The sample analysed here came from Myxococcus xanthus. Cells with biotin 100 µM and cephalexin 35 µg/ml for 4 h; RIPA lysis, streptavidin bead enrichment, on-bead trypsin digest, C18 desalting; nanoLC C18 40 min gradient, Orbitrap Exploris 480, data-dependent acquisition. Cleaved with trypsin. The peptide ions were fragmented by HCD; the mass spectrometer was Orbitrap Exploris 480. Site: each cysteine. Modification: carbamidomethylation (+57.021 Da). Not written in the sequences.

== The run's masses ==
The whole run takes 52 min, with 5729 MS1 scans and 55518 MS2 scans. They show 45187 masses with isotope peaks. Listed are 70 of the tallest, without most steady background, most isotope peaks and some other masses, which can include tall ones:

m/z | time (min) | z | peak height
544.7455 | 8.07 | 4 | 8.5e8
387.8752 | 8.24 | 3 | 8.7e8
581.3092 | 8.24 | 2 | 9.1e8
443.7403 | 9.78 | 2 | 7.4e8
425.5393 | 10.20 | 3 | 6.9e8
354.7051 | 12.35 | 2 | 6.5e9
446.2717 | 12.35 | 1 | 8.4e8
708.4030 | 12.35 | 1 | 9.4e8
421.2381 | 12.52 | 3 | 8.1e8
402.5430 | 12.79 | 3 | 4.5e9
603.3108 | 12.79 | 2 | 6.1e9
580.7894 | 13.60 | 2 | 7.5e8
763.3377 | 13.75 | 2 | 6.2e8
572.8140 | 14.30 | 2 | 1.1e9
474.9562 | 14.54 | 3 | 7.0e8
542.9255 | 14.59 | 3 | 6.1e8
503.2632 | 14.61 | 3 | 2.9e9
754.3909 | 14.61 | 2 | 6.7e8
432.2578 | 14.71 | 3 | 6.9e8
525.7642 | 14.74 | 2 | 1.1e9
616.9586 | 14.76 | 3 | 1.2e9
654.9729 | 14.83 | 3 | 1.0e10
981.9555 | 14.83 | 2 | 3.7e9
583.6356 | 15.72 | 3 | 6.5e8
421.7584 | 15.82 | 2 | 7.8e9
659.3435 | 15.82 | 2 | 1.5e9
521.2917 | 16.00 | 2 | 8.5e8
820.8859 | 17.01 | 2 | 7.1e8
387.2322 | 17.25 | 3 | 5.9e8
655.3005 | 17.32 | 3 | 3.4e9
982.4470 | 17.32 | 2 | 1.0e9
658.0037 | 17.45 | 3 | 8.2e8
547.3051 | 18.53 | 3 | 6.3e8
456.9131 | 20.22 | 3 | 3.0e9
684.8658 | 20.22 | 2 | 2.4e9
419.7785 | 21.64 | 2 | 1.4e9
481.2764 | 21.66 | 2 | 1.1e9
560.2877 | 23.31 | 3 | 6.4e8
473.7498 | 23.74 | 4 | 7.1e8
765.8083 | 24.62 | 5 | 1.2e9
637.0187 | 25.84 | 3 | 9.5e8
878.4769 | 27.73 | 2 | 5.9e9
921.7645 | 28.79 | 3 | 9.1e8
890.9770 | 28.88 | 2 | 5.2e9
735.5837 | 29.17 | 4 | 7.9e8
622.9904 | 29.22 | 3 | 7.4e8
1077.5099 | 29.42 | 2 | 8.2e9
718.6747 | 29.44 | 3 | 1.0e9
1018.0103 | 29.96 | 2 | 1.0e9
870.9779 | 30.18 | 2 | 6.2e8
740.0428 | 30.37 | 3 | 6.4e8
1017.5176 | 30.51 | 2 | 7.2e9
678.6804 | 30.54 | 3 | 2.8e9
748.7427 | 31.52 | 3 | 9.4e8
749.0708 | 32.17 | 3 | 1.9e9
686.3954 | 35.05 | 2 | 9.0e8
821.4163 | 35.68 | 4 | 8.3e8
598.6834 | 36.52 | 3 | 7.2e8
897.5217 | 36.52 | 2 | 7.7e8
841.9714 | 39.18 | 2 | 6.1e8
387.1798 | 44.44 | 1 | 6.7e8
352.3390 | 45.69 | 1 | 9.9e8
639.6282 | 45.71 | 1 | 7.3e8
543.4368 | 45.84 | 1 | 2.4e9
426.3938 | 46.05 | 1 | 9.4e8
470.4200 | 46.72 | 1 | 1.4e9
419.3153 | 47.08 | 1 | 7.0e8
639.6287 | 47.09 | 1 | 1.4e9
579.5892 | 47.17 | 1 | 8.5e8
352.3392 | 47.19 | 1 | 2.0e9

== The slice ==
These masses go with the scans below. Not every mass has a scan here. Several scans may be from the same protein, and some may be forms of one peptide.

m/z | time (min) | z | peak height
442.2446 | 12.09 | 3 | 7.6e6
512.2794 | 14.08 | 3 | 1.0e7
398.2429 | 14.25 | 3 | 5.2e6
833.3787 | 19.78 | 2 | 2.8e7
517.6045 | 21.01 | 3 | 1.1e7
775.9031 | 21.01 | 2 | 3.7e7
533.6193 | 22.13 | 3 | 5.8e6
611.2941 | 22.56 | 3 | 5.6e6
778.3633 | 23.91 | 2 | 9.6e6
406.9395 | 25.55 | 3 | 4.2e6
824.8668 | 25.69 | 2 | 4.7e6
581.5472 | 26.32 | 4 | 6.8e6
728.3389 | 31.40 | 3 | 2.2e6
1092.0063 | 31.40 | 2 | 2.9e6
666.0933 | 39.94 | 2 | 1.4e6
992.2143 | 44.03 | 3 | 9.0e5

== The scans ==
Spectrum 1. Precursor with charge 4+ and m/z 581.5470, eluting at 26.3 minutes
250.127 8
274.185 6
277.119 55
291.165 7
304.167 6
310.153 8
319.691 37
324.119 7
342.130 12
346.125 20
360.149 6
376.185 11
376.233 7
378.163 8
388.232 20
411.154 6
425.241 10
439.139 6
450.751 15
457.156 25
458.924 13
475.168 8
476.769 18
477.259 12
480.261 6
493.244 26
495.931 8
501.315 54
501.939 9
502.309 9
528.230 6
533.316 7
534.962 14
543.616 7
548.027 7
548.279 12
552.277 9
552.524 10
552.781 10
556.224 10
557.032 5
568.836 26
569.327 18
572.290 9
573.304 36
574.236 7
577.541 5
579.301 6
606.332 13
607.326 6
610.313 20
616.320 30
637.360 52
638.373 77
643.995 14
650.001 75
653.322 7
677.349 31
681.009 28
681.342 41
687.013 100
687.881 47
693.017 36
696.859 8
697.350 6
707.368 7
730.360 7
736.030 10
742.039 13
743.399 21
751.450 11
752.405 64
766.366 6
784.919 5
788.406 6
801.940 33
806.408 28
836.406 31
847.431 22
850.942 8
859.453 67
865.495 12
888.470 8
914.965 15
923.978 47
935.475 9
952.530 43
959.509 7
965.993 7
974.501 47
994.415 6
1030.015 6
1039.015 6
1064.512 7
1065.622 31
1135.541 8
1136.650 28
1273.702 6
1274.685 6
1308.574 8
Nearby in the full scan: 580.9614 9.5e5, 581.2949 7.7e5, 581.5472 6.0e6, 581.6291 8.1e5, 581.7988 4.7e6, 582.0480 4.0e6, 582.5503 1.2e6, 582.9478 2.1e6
Explained peaks:
274.185  y2
388.232  y3
501.315  y4
638.373  y5
319.691  y5²⁺
751.450  y6
376.233  y6²⁺
865.495  y7
952.530  y8
476.769  y8²⁺
1065.622  y9
533.316  y9²⁺
1136.650  y10
568.836  y10²⁺
1273.702  y11
637.360  y11²⁺
425.241  y11³⁺
687.881  y12²⁺
458.924  y12³⁺
752.405  y13²⁺
501.939  y13³⁺
801.940  y14²⁺
534.962  y14³⁺
859.453  y15²⁺
573.304  y15³⁺
923.978  y16²⁺
616.320  y16³⁺
974.501  y17²⁺
650.001  y17³⁺
1039.015  y18²⁺
693.017  y18³⁺
742.039  y19³⁺
376.185  b3
743.399  y13-H2O²⁺
850.942  y15-NH3²⁺
914.965  y16-H2O²⁺
965.993  y17-NH3²⁺
1030.015  y18-H2O²⁺
277.119  internal FE
310.153  internal THA
346.125  internal TED
378.163  internal FET
475.168  internal ETED
Leading candidate: VFETEDVETHALSNIHLNVR - 0.99

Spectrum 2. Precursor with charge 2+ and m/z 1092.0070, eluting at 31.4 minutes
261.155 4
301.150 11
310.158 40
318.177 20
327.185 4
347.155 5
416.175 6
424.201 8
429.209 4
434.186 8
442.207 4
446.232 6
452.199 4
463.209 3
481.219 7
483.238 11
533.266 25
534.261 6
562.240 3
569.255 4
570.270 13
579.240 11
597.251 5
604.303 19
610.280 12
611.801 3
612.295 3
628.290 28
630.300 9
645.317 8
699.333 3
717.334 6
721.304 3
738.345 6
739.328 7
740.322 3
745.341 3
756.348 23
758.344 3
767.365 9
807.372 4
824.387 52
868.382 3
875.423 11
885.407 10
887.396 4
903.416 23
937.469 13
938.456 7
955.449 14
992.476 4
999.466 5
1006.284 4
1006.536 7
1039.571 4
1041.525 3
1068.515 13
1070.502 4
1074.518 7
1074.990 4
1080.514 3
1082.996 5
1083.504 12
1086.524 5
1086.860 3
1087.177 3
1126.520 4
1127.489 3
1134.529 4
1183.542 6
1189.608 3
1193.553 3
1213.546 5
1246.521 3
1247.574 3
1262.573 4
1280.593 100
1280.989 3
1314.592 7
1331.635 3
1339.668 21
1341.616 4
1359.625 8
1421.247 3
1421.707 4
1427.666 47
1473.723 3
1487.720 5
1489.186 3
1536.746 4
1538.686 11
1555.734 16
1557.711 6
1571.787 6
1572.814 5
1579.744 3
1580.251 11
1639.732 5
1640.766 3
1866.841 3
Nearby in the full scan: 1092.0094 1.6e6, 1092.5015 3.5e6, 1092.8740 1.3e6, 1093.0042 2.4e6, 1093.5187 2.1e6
Explained peaks:
261.155  y3
318.177  y4
446.232  y5
533.266  y6
604.303  y7
767.365  y8
824.387  y9
937.469  y10
1068.515  y11
1183.542  y12
1280.593  y13
1427.666  y14
1555.734  y15
955.449  y16²⁺
628.290  b3
756.348  b4
903.416  b5
1246.521  b8
1359.625  b9
301.150  y4-NH3
429.209  y5-NH3
807.372  y9-NH3
1262.573  y13-H2O
1538.686  y15-NH3
610.280  b3-H2O
738.345  b4-H2O
739.328  b4-NH3
885.407  b5-H2O
1341.616  b9-H2O
875.423  a5
1082.996  prec-H2O²⁺
1083.504  prec-NH3²⁺
483.238  internal K[Biotin]Q
570.270  internal SK[Biotin]Q
717.334  internal SK[Biotin]QF
Leading candidate: WSK[Biotin]QFPDMIGYASQGGGK - 0.90

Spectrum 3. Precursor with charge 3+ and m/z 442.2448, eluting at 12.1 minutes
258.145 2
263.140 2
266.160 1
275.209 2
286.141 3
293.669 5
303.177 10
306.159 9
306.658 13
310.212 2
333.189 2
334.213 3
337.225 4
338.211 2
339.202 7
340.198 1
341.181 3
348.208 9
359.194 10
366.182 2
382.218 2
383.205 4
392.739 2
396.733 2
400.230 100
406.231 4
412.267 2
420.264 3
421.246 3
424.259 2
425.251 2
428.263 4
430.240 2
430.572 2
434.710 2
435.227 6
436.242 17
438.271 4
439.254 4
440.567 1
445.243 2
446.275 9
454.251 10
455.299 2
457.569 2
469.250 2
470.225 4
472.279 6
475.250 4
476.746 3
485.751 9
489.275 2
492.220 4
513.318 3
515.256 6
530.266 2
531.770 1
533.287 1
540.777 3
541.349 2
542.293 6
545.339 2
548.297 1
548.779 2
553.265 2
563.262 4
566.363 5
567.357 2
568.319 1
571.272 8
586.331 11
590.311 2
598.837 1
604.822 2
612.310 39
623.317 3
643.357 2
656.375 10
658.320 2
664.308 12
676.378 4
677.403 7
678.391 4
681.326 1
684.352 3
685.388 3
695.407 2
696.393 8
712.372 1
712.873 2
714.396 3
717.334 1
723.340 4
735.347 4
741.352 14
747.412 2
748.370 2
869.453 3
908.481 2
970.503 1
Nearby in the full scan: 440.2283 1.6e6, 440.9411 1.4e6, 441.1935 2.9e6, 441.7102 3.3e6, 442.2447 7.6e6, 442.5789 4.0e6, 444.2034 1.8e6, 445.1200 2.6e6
Explained peaks:
303.177  y3
400.230  y4
515.256  y5
612.310  y6
306.658  y6²⁺
741.352  y7
869.453  y8
435.227  y8²⁺
970.503  y9
485.751  y9²⁺
542.293  y10²⁺
598.837  y11²⁺
382.218  y4-H2O
383.205  y4-NH3
723.340  y7-H2O
476.746  y9-H2O²⁺
533.287  y10-H2O²⁺
337.225  b3-H2O
338.211  b3-NH3
438.271  b4-H2O
439.254  b4-NH3
566.363  b5-H2O
695.407  b6-H2O
696.393  b6-NH3
348.208  b6-H2O²⁺
396.733  b7-H2O²⁺
454.251  b8-H2O²⁺
436.242  prec-H2O³⁺
258.145  internal KE
341.181  internal TKE-H2O
359.194  internal TKE
470.225  internal KEPD
472.279  internal ITKE
Leading candidate: QLITKEPDPAGR - 0.99

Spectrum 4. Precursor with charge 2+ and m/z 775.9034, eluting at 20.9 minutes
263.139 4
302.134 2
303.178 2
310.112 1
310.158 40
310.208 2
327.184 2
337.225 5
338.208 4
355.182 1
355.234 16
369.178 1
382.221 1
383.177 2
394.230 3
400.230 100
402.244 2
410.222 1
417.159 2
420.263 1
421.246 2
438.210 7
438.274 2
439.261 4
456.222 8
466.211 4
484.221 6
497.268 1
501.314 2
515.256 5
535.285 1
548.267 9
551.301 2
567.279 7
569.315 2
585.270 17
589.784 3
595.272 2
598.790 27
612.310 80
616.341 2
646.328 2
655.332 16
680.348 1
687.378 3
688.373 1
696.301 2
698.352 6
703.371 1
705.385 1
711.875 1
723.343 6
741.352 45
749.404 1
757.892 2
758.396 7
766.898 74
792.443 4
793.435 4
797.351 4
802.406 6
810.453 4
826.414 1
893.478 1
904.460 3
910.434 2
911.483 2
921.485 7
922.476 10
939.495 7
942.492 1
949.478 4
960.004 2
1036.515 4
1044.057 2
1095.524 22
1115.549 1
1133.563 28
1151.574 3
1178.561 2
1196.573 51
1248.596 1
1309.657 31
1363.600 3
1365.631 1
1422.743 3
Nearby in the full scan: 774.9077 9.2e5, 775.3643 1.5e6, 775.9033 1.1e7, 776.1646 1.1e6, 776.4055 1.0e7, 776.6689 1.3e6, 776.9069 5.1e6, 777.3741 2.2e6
Compared with scan 3, the neutral mass is about 226.08 Da heavier. Recurring here: that scan's y3, y4, y5, y6 and y7. Shifted by that mass, divided by the ion's charge: scan 3's y8 to 1095.524, y8²⁺ to 548.267, y9 to 1196.573, y9²⁺ to 598.790, y10²⁺ to 655.332.
Explained peaks:
303.178  y3
400.230  y4
515.256  y5
612.310  y6
741.352  y7
1095.524  y8
548.267  y8²⁺
1196.573  y9
598.790  y9²⁺
1309.657  y10
655.332  y10²⁺
1422.743  y11
711.875  y11²⁺
355.234  b3
810.453  b5
939.495  b6
1151.574  b8
382.221  y4-H2O
723.343  y7-H2O
1178.561  y9-H2O
589.784  y9-H2O²⁺
646.328  y10-H2O²⁺
337.225  b3-H2O
338.208  b3-NH3
438.274  b4-H2O
792.443  b5-H2O
921.485  b6-H2O
922.476  b6-NH3
1133.563  b8-H2O
766.898  prec-H2O²⁺
466.211  internal K[Biotin]E-H2O
484.221  internal K[Biotin]E
551.301  internal ITK[Biotin]-H2O
569.315  internal ITK[Biotin]
585.270  internal TK[Biotin]E
696.301  internal K[Biotin]EPD
698.352  internal ITK[Biotin]E
Leading candidate: QLITK[Biotin]EPDPAGR - 0.90

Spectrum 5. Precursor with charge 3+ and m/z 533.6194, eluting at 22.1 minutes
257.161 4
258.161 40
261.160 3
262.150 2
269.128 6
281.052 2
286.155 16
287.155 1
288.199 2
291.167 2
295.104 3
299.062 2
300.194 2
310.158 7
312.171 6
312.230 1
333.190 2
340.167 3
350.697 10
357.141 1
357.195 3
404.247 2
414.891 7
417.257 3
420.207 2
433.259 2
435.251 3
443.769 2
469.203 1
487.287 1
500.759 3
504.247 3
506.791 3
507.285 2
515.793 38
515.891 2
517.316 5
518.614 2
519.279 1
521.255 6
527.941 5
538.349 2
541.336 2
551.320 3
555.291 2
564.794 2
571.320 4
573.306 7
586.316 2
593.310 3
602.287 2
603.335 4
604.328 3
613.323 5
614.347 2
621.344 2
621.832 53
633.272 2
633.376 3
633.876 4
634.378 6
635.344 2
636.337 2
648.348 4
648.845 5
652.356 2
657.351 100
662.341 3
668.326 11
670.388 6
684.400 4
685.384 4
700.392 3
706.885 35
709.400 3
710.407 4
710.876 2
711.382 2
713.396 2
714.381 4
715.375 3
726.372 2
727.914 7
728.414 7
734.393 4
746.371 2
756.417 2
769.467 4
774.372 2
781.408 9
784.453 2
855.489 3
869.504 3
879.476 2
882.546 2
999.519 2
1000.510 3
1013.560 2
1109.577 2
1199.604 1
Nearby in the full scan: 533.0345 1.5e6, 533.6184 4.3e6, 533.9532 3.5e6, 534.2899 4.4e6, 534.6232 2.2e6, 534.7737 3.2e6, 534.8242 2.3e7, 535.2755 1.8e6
Explained peaks:
633.376  y5
443.769  y7²⁺
487.287  y8²⁺
515.793  y9²⁺
573.306  y10²⁺
621.832  y11²⁺
414.891  y11³⁺
657.351  y12²⁺
706.885  y13²⁺
286.155  b2
357.195  b3
662.341  b12²⁺
869.504  y7-NH3
435.251  y7-NH3²⁺
1013.560  y9-NH3
506.791  y9-H2O²⁺
507.285  y9-NH3²⁺
564.794  y10-NH3²⁺
613.323  y11-NH3²⁺
648.348  y12-H2O²⁺
258.161  a2
527.941  prec-NH3³⁺
261.160  internal FI
357.141  internal PDGS
648.845  y12-H2O²⁺ M+1
Leading candidate: WVAPDGSPRPFITR - 0.99

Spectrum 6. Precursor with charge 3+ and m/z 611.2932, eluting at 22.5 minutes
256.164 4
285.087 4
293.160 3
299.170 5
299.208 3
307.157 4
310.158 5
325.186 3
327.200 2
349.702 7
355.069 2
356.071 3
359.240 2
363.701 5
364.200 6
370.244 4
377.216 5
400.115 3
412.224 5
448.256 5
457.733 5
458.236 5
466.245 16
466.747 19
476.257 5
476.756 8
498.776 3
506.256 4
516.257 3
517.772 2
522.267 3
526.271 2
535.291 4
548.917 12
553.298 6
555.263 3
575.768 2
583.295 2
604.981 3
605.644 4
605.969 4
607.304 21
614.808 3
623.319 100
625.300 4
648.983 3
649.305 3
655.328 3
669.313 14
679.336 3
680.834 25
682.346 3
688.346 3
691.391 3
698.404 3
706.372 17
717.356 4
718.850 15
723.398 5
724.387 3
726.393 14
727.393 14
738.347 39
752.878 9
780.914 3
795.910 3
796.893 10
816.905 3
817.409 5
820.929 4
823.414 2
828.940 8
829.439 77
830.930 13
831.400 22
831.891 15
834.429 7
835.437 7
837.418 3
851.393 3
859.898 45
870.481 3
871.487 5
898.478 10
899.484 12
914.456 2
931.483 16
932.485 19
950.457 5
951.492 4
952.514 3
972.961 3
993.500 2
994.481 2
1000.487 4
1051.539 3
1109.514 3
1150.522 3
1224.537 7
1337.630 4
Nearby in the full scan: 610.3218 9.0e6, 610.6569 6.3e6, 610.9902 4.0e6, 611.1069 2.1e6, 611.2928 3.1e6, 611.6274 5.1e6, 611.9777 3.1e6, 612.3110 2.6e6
Explained peaks:
522.267  y4
517.772  y9²⁺
623.319  y11²⁺
680.834  y12²⁺
738.347  y13²⁺
859.898  y15²⁺
614.808  y11-NH3²⁺
Leading candidate: LGWDDPNAGRVEFEAR - 0.90
Likely interfering peptide: ATPDRFPLPQVTETTR, 3+, precursor 610.32. Ions: y3 377.216, y4 506.256, y5 607.304, y6 706.372, y7 834.429, b8 898.478, y8 931.483

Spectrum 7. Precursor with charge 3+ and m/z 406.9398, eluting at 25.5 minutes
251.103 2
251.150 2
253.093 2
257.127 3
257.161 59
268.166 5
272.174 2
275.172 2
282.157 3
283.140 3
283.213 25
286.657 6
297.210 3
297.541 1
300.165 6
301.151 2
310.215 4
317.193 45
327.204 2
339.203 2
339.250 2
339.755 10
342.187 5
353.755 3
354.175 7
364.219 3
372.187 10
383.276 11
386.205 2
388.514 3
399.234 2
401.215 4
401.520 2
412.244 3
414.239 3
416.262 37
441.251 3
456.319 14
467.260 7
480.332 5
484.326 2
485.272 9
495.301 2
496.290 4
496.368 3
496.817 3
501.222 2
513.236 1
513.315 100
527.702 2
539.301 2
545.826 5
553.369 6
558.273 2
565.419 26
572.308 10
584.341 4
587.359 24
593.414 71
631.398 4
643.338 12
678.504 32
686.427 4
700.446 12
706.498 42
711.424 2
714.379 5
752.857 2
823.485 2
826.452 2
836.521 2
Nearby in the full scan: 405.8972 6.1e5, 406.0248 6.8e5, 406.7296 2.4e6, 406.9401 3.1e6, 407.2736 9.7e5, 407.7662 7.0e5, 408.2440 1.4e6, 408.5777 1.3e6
Explained peaks:
317.193  y3
416.262  y4
513.315  y5
257.161  y5²⁺
496.817  y9²⁺
553.369  y10²⁺
383.276  b3
480.332  b4
593.414  b5
297.210  b5²⁺
706.498  b6
353.755  b6²⁺
300.165  y3-NH3
399.234  y4-NH3
496.290  y5-NH3
565.419  a5
678.504  a6
268.166  internal PVA
310.215  internal LPV
339.203  internal PVAA
Leading candidate: LLRPLLPVAAR - 0.99

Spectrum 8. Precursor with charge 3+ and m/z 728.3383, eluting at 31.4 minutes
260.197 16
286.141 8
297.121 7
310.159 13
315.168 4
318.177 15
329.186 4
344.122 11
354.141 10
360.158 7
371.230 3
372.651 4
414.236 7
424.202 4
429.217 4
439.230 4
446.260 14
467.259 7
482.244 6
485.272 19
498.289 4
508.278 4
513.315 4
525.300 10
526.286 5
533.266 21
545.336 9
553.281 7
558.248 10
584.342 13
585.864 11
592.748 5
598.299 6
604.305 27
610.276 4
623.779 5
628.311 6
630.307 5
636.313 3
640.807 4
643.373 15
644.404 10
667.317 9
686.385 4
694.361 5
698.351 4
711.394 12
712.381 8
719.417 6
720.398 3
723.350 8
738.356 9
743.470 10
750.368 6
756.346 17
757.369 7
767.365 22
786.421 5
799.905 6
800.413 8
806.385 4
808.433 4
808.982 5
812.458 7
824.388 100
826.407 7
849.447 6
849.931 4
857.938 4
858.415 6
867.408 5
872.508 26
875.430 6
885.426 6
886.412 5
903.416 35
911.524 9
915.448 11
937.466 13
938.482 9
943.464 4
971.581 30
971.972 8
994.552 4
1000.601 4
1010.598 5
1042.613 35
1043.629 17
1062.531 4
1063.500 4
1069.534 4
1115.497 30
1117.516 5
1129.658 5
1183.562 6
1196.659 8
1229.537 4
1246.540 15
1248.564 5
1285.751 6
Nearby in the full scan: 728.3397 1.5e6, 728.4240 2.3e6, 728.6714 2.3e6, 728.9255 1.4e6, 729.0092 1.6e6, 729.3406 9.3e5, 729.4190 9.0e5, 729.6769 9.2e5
Same neutral mass as scan 2, at another charge and at about the same time. Recurring here: scan 2's b8, y4, y6, y7, y8, y9, y10 and y12.
Explained peaks:
318.177  y4
533.266  y6
604.305  y7
767.365  y8
824.388  y9
937.466  y10
1183.562  y12
640.807  y13²⁺
756.346  b4
903.416  b5
1115.497  b7
558.248  b7²⁺
1246.540  b8
623.779  b8²⁺
429.217  y5-NH3
806.385  y9-H2O
610.276  b3-H2O
360.158  internal DMI
630.307  internal K[Biotin]QF
Leading candidate: WSK[Biotin]QFPDMIGYASQGGGK - 0.70

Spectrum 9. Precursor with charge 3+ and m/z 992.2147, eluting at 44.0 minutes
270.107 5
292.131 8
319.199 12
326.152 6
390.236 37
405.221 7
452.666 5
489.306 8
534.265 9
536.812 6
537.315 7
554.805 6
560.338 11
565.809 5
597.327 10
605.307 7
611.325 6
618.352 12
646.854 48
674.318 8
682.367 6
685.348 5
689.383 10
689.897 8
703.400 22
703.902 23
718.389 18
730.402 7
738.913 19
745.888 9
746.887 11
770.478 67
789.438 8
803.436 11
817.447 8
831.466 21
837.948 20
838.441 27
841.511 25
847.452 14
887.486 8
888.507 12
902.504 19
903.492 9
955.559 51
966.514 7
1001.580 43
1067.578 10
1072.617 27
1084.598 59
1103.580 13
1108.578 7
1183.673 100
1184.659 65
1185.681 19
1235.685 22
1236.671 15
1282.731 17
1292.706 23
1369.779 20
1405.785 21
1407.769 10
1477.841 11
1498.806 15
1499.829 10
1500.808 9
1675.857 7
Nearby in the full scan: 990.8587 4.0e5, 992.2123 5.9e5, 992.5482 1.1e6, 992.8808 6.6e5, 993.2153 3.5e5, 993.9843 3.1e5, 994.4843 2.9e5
Explained peaks:
319.199  y3
390.236  y4
489.306  y5
560.338  y6
770.478  y8
841.511  y9
955.559  y10
1084.598  y11
1183.673  y12
1282.731  y13
1369.779  y14
1498.806  y15
1185.681  y24²⁺
605.307  b6
718.389  b7
831.466  b8
902.504  b9
1001.580  b10
1072.617  b11
536.812  b11²⁺
1235.685  b12
618.352  b12²⁺
1292.706  b13
646.854  b13²⁺
1405.785  b14
703.400  b14²⁺
738.913  b15²⁺
803.436  b16²⁺
1067.578  b21²⁺
837.948  b17-H2O²⁺
887.486  b18-H2O²⁺
292.131  internal AYG
534.265  internal PEGHL
537.315  b11²⁺ M+1
703.902  b14²⁺ M+1
Leading candidate: LAPEGHLLAVAYGLAESVVENAPIAVATAK - 0.99

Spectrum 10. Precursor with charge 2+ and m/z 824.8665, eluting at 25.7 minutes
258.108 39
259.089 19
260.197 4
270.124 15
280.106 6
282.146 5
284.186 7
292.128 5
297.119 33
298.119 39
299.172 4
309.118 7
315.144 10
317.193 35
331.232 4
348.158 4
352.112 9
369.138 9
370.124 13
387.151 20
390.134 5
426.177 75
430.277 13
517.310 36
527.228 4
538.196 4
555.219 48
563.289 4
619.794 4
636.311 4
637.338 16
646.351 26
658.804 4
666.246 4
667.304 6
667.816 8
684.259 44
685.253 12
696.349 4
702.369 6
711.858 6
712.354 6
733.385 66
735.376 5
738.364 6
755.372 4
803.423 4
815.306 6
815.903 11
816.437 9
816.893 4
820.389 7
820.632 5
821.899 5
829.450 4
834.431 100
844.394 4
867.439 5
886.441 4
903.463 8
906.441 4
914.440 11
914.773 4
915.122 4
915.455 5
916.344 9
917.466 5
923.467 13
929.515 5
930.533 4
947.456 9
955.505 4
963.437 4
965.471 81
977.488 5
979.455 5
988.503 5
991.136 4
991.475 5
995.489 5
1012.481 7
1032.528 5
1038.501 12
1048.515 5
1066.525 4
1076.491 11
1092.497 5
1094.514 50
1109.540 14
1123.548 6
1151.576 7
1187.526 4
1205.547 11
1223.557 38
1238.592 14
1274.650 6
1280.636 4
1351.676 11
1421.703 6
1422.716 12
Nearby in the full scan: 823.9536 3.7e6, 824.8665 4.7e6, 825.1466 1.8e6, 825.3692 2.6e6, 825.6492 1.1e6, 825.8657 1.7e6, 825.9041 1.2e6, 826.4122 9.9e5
Explained peaks:
317.193  y3
430.277  y4
517.310  y5
646.351  y6
733.385  y7
834.431  y8
965.471  y9
1094.514  y10
1223.557  y11
298.119  b2
426.177  b3
555.219  b4
684.259  b5
815.306  b6
916.344  b7
947.456  y9-H2O
1205.547  y11-H2O
667.304  y12-H2O²⁺
280.106  b2-H2O
538.196  b4-NH3
666.246  b5-H2O
270.124  a2
527.228  a4
258.108  internal QE
315.144  internal WQ
369.138  internal QEE-H2O
387.151  internal QEE
390.134  internal EEM
Leading candidate: [Gln->pyro-Glu]-QWQEEMTSESLAAR - 0.99

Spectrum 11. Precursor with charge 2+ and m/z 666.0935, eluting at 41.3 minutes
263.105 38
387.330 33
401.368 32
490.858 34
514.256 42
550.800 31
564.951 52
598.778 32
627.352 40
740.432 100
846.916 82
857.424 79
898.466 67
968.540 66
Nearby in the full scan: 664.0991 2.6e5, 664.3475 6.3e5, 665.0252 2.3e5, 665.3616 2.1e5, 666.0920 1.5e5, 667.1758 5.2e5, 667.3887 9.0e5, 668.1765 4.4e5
Explained peaks: none made
Leading candidate: not identified

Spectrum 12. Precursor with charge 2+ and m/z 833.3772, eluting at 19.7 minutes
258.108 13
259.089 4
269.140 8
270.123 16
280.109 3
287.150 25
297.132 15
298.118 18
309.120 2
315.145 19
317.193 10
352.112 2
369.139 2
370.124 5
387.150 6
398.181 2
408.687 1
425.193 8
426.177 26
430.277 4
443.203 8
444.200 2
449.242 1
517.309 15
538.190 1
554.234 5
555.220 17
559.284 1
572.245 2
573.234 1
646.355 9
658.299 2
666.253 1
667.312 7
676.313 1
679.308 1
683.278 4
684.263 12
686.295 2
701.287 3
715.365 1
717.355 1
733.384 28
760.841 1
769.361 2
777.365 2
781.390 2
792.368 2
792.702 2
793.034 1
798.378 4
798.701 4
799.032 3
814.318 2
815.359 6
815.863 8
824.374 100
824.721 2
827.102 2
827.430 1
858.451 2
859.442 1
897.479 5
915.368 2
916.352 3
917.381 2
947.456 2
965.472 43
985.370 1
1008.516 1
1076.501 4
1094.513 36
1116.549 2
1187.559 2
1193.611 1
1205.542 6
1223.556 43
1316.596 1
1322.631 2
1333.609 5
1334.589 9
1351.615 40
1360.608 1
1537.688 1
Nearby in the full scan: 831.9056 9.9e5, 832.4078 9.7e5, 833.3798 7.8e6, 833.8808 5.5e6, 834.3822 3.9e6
Relative to scan 10, this peptide measures about 17.02 Da heavier. Shared peaks include that scan's y3, y4, y5, y6, y7, y9, y10 and y11. Moved by the same mass: that scan's b2 to 315.145, b3 to 443.203, b4 to 572.245, b5 to 701.287.
Explained peaks:
317.193  y3
430.277  y4
517.309  y5
646.355  y6
733.384  y7
965.472  y9
1094.513  y10
1223.556  y11
1351.615  y12
676.313  y12²⁺
1537.688  y13
315.145  b2
443.203  b3
572.245  b4
701.287  b5
947.456  y9-H2O
1076.501  y10-H2O
1205.542  y11-H2O
1333.609  y12-H2O
1334.589  y12-NH3
667.312  y12-H2O²⁺
760.841  y13-NH3²⁺
297.132  b2-H2O
298.118  b2-NH3
425.193  b3-H2O
426.177  b3-NH3
554.234  b4-H2O
555.220  b4-NH3
683.278  b5-H2O
684.263  b5-NH3
814.318  b6-H2O
915.368  b7-H2O
916.352  b7-NH3
287.150  a2
824.374  prec-H2O²⁺
258.108  internal QE
369.139  internal QEE-H2O
387.150  internal QEE
573.234  internal WQEE
Leading candidate: QWQEEMTSESLAAR - 0.99

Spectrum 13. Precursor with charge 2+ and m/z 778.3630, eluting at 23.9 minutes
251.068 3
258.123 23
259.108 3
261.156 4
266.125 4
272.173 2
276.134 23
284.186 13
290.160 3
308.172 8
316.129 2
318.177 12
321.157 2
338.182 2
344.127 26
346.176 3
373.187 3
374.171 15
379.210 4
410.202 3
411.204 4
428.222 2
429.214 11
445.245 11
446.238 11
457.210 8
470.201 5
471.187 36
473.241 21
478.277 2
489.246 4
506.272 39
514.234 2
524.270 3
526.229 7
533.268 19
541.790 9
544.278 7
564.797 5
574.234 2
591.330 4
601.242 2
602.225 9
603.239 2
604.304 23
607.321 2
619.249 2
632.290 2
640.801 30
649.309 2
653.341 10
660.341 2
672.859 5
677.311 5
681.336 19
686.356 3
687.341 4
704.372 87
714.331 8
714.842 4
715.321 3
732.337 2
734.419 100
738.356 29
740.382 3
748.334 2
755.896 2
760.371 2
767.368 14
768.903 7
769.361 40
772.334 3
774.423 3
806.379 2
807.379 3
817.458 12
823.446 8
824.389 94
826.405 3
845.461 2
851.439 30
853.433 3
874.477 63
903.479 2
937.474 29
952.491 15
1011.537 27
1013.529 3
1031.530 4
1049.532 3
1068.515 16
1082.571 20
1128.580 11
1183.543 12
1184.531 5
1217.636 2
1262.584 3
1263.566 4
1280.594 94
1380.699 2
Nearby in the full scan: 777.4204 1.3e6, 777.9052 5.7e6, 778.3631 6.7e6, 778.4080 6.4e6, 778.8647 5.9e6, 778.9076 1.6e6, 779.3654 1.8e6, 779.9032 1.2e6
Against scan 2, the neutral mass is about 627.29 Da lighter. The peaks in common include scan 2's y6, y7, y8, y9, y10, y11, y12 and y13. Moved by the same mass: that scan's b5 to 276.134 (b2 here), b9 to 732.337 (b6 here).
Explained peaks:
261.156  y3
318.177  y4
446.238  y5
533.268  y6
604.304  y7
767.368  y8
824.389  y9
937.474  y10
1068.515  y11
1183.543  y12
1280.594  y13
640.801  y13²⁺
714.331  y14²⁺
276.134  b2
373.187  b3
619.249  b5
732.337  b6
429.214  y5-NH3
806.379  y9-H2O
1262.584  y13-H2O
1263.566  y13-NH3
632.290  y13-NH3²⁺
258.123  b2-H2O
259.108  b2-NH3
470.201  b4-H2O
471.187  b4-NH3
601.242  b5-H2O
602.225  b5-NH3
772.334  b7-NH3
769.361  prec-H2O²⁺
344.127  internal PDM
457.210  internal PDMI
514.234  internal PDMIG
Leading candidate: QFPDMIGYASQGGGK - 0.99

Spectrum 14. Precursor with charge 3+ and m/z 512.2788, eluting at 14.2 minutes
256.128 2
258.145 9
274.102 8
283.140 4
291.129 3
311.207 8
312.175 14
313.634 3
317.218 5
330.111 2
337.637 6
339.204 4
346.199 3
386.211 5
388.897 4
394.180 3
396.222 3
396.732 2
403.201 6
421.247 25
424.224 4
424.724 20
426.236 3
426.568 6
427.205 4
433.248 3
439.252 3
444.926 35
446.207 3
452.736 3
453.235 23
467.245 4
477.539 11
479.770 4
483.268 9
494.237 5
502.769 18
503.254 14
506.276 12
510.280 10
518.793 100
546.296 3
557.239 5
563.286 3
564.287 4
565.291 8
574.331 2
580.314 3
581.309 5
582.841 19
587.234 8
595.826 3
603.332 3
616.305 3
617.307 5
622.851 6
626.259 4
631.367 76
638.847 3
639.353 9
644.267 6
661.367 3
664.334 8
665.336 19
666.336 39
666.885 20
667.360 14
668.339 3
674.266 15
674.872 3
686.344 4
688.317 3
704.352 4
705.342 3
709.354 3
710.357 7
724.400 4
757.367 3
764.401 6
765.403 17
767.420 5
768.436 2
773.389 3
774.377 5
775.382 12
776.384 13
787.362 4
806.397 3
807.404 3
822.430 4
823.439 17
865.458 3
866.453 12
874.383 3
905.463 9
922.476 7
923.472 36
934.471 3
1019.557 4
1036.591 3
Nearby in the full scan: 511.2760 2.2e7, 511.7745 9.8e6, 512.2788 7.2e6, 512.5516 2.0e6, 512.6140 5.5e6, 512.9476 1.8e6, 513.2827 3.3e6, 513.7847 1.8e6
Explained peaks:
386.211  y3
396.732  y6²⁺
518.793  y8²⁺
582.841  y9²⁺
631.367  y10²⁺
421.247  y10³⁺
666.885  y11²⁺
444.926  y11³⁺
724.400  y12²⁺
483.268  y12³⁺
274.102  b3
1019.557  y8-NH3
510.280  y8-NH3²⁺
574.331  y9-NH3²⁺
622.851  y10-NH3²⁺
506.276  prec-H2O³⁺
Leading candidate: SDAPKPFLHRPNR - 0.99

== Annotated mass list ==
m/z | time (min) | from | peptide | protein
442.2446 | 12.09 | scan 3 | QLITKEPDPAGR | Uncharacterized protein (Q1DE50)
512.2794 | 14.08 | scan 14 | SDAPKPFLHRPNR | Uncharacterized protein (Q1DE50)
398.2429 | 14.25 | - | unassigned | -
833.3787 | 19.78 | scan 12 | QWQEEMTSESLAAR | Uncharacterized protein (Q1DE50)
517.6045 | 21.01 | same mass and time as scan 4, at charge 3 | QLITK[Biotin]EPDPAGR | Uncharacterized protein (Q1DE50)
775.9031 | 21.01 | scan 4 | QLITK[Biotin]EPDPAGR | Uncharacterized protein (Q1DE50)
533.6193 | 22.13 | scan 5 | WVAPDGSPRPFITR | Iron-sulfur cluster-binding protein, Rieske family (Q1CYB2)
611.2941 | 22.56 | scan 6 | LGWDDPNAGRVEFEAR | Iron-sulfur cluster-binding protein, Rieske family (Q1CYB2)
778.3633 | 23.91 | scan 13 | QFPDMIGYASQGGGK | Uncharacterized protein (Q1DE50)
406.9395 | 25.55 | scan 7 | LLRPLLPVAAR | Iron-sulfur cluster-binding protein, Rieske family (Q1CYB2)
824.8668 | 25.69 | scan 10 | [Gln->pyro-Glu]-QWQEEMTSESLAAR | Uncharacterized protein (Q1DE50)
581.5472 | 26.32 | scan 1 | VFETEDVETHALSNIHLNVR | ABC transporter ATP-binding protein (A0A4Y6BD15)
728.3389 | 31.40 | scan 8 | WSK[Biotin]QFPDMIGYASQGGGK (uncertain) | Uncharacterized protein (Q1DE50), if the peptide is right
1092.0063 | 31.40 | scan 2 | WSK[Biotin]QFPDMIGYASQGGGK | Uncharacterized protein (Q1DE50)
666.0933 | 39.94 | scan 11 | unassigned | -
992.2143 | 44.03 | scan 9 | LAPEGHLLAVAYGLAESVVENAPIAVATAK | Enoyl-CoA hydratase (A0A7Y4HFJ1)

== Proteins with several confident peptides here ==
- Scans 2, 3, 4, 10, 12, 13 and 14: 5 peptides of Uncharacterized protein (MXAN_0810, Q1DE50). These scans cover residues 2-44 and 57-70 of its 97 residues. Scan 8 may belong here too.
- Scans 5, 6 and 7: 3 peptides of Iron-sulfur cluster-binding protein, Rieske family (MXAN_6489, Q1CYB2). These scans cover residues 163-178, 228-241 and 268-278 of its 349 residues.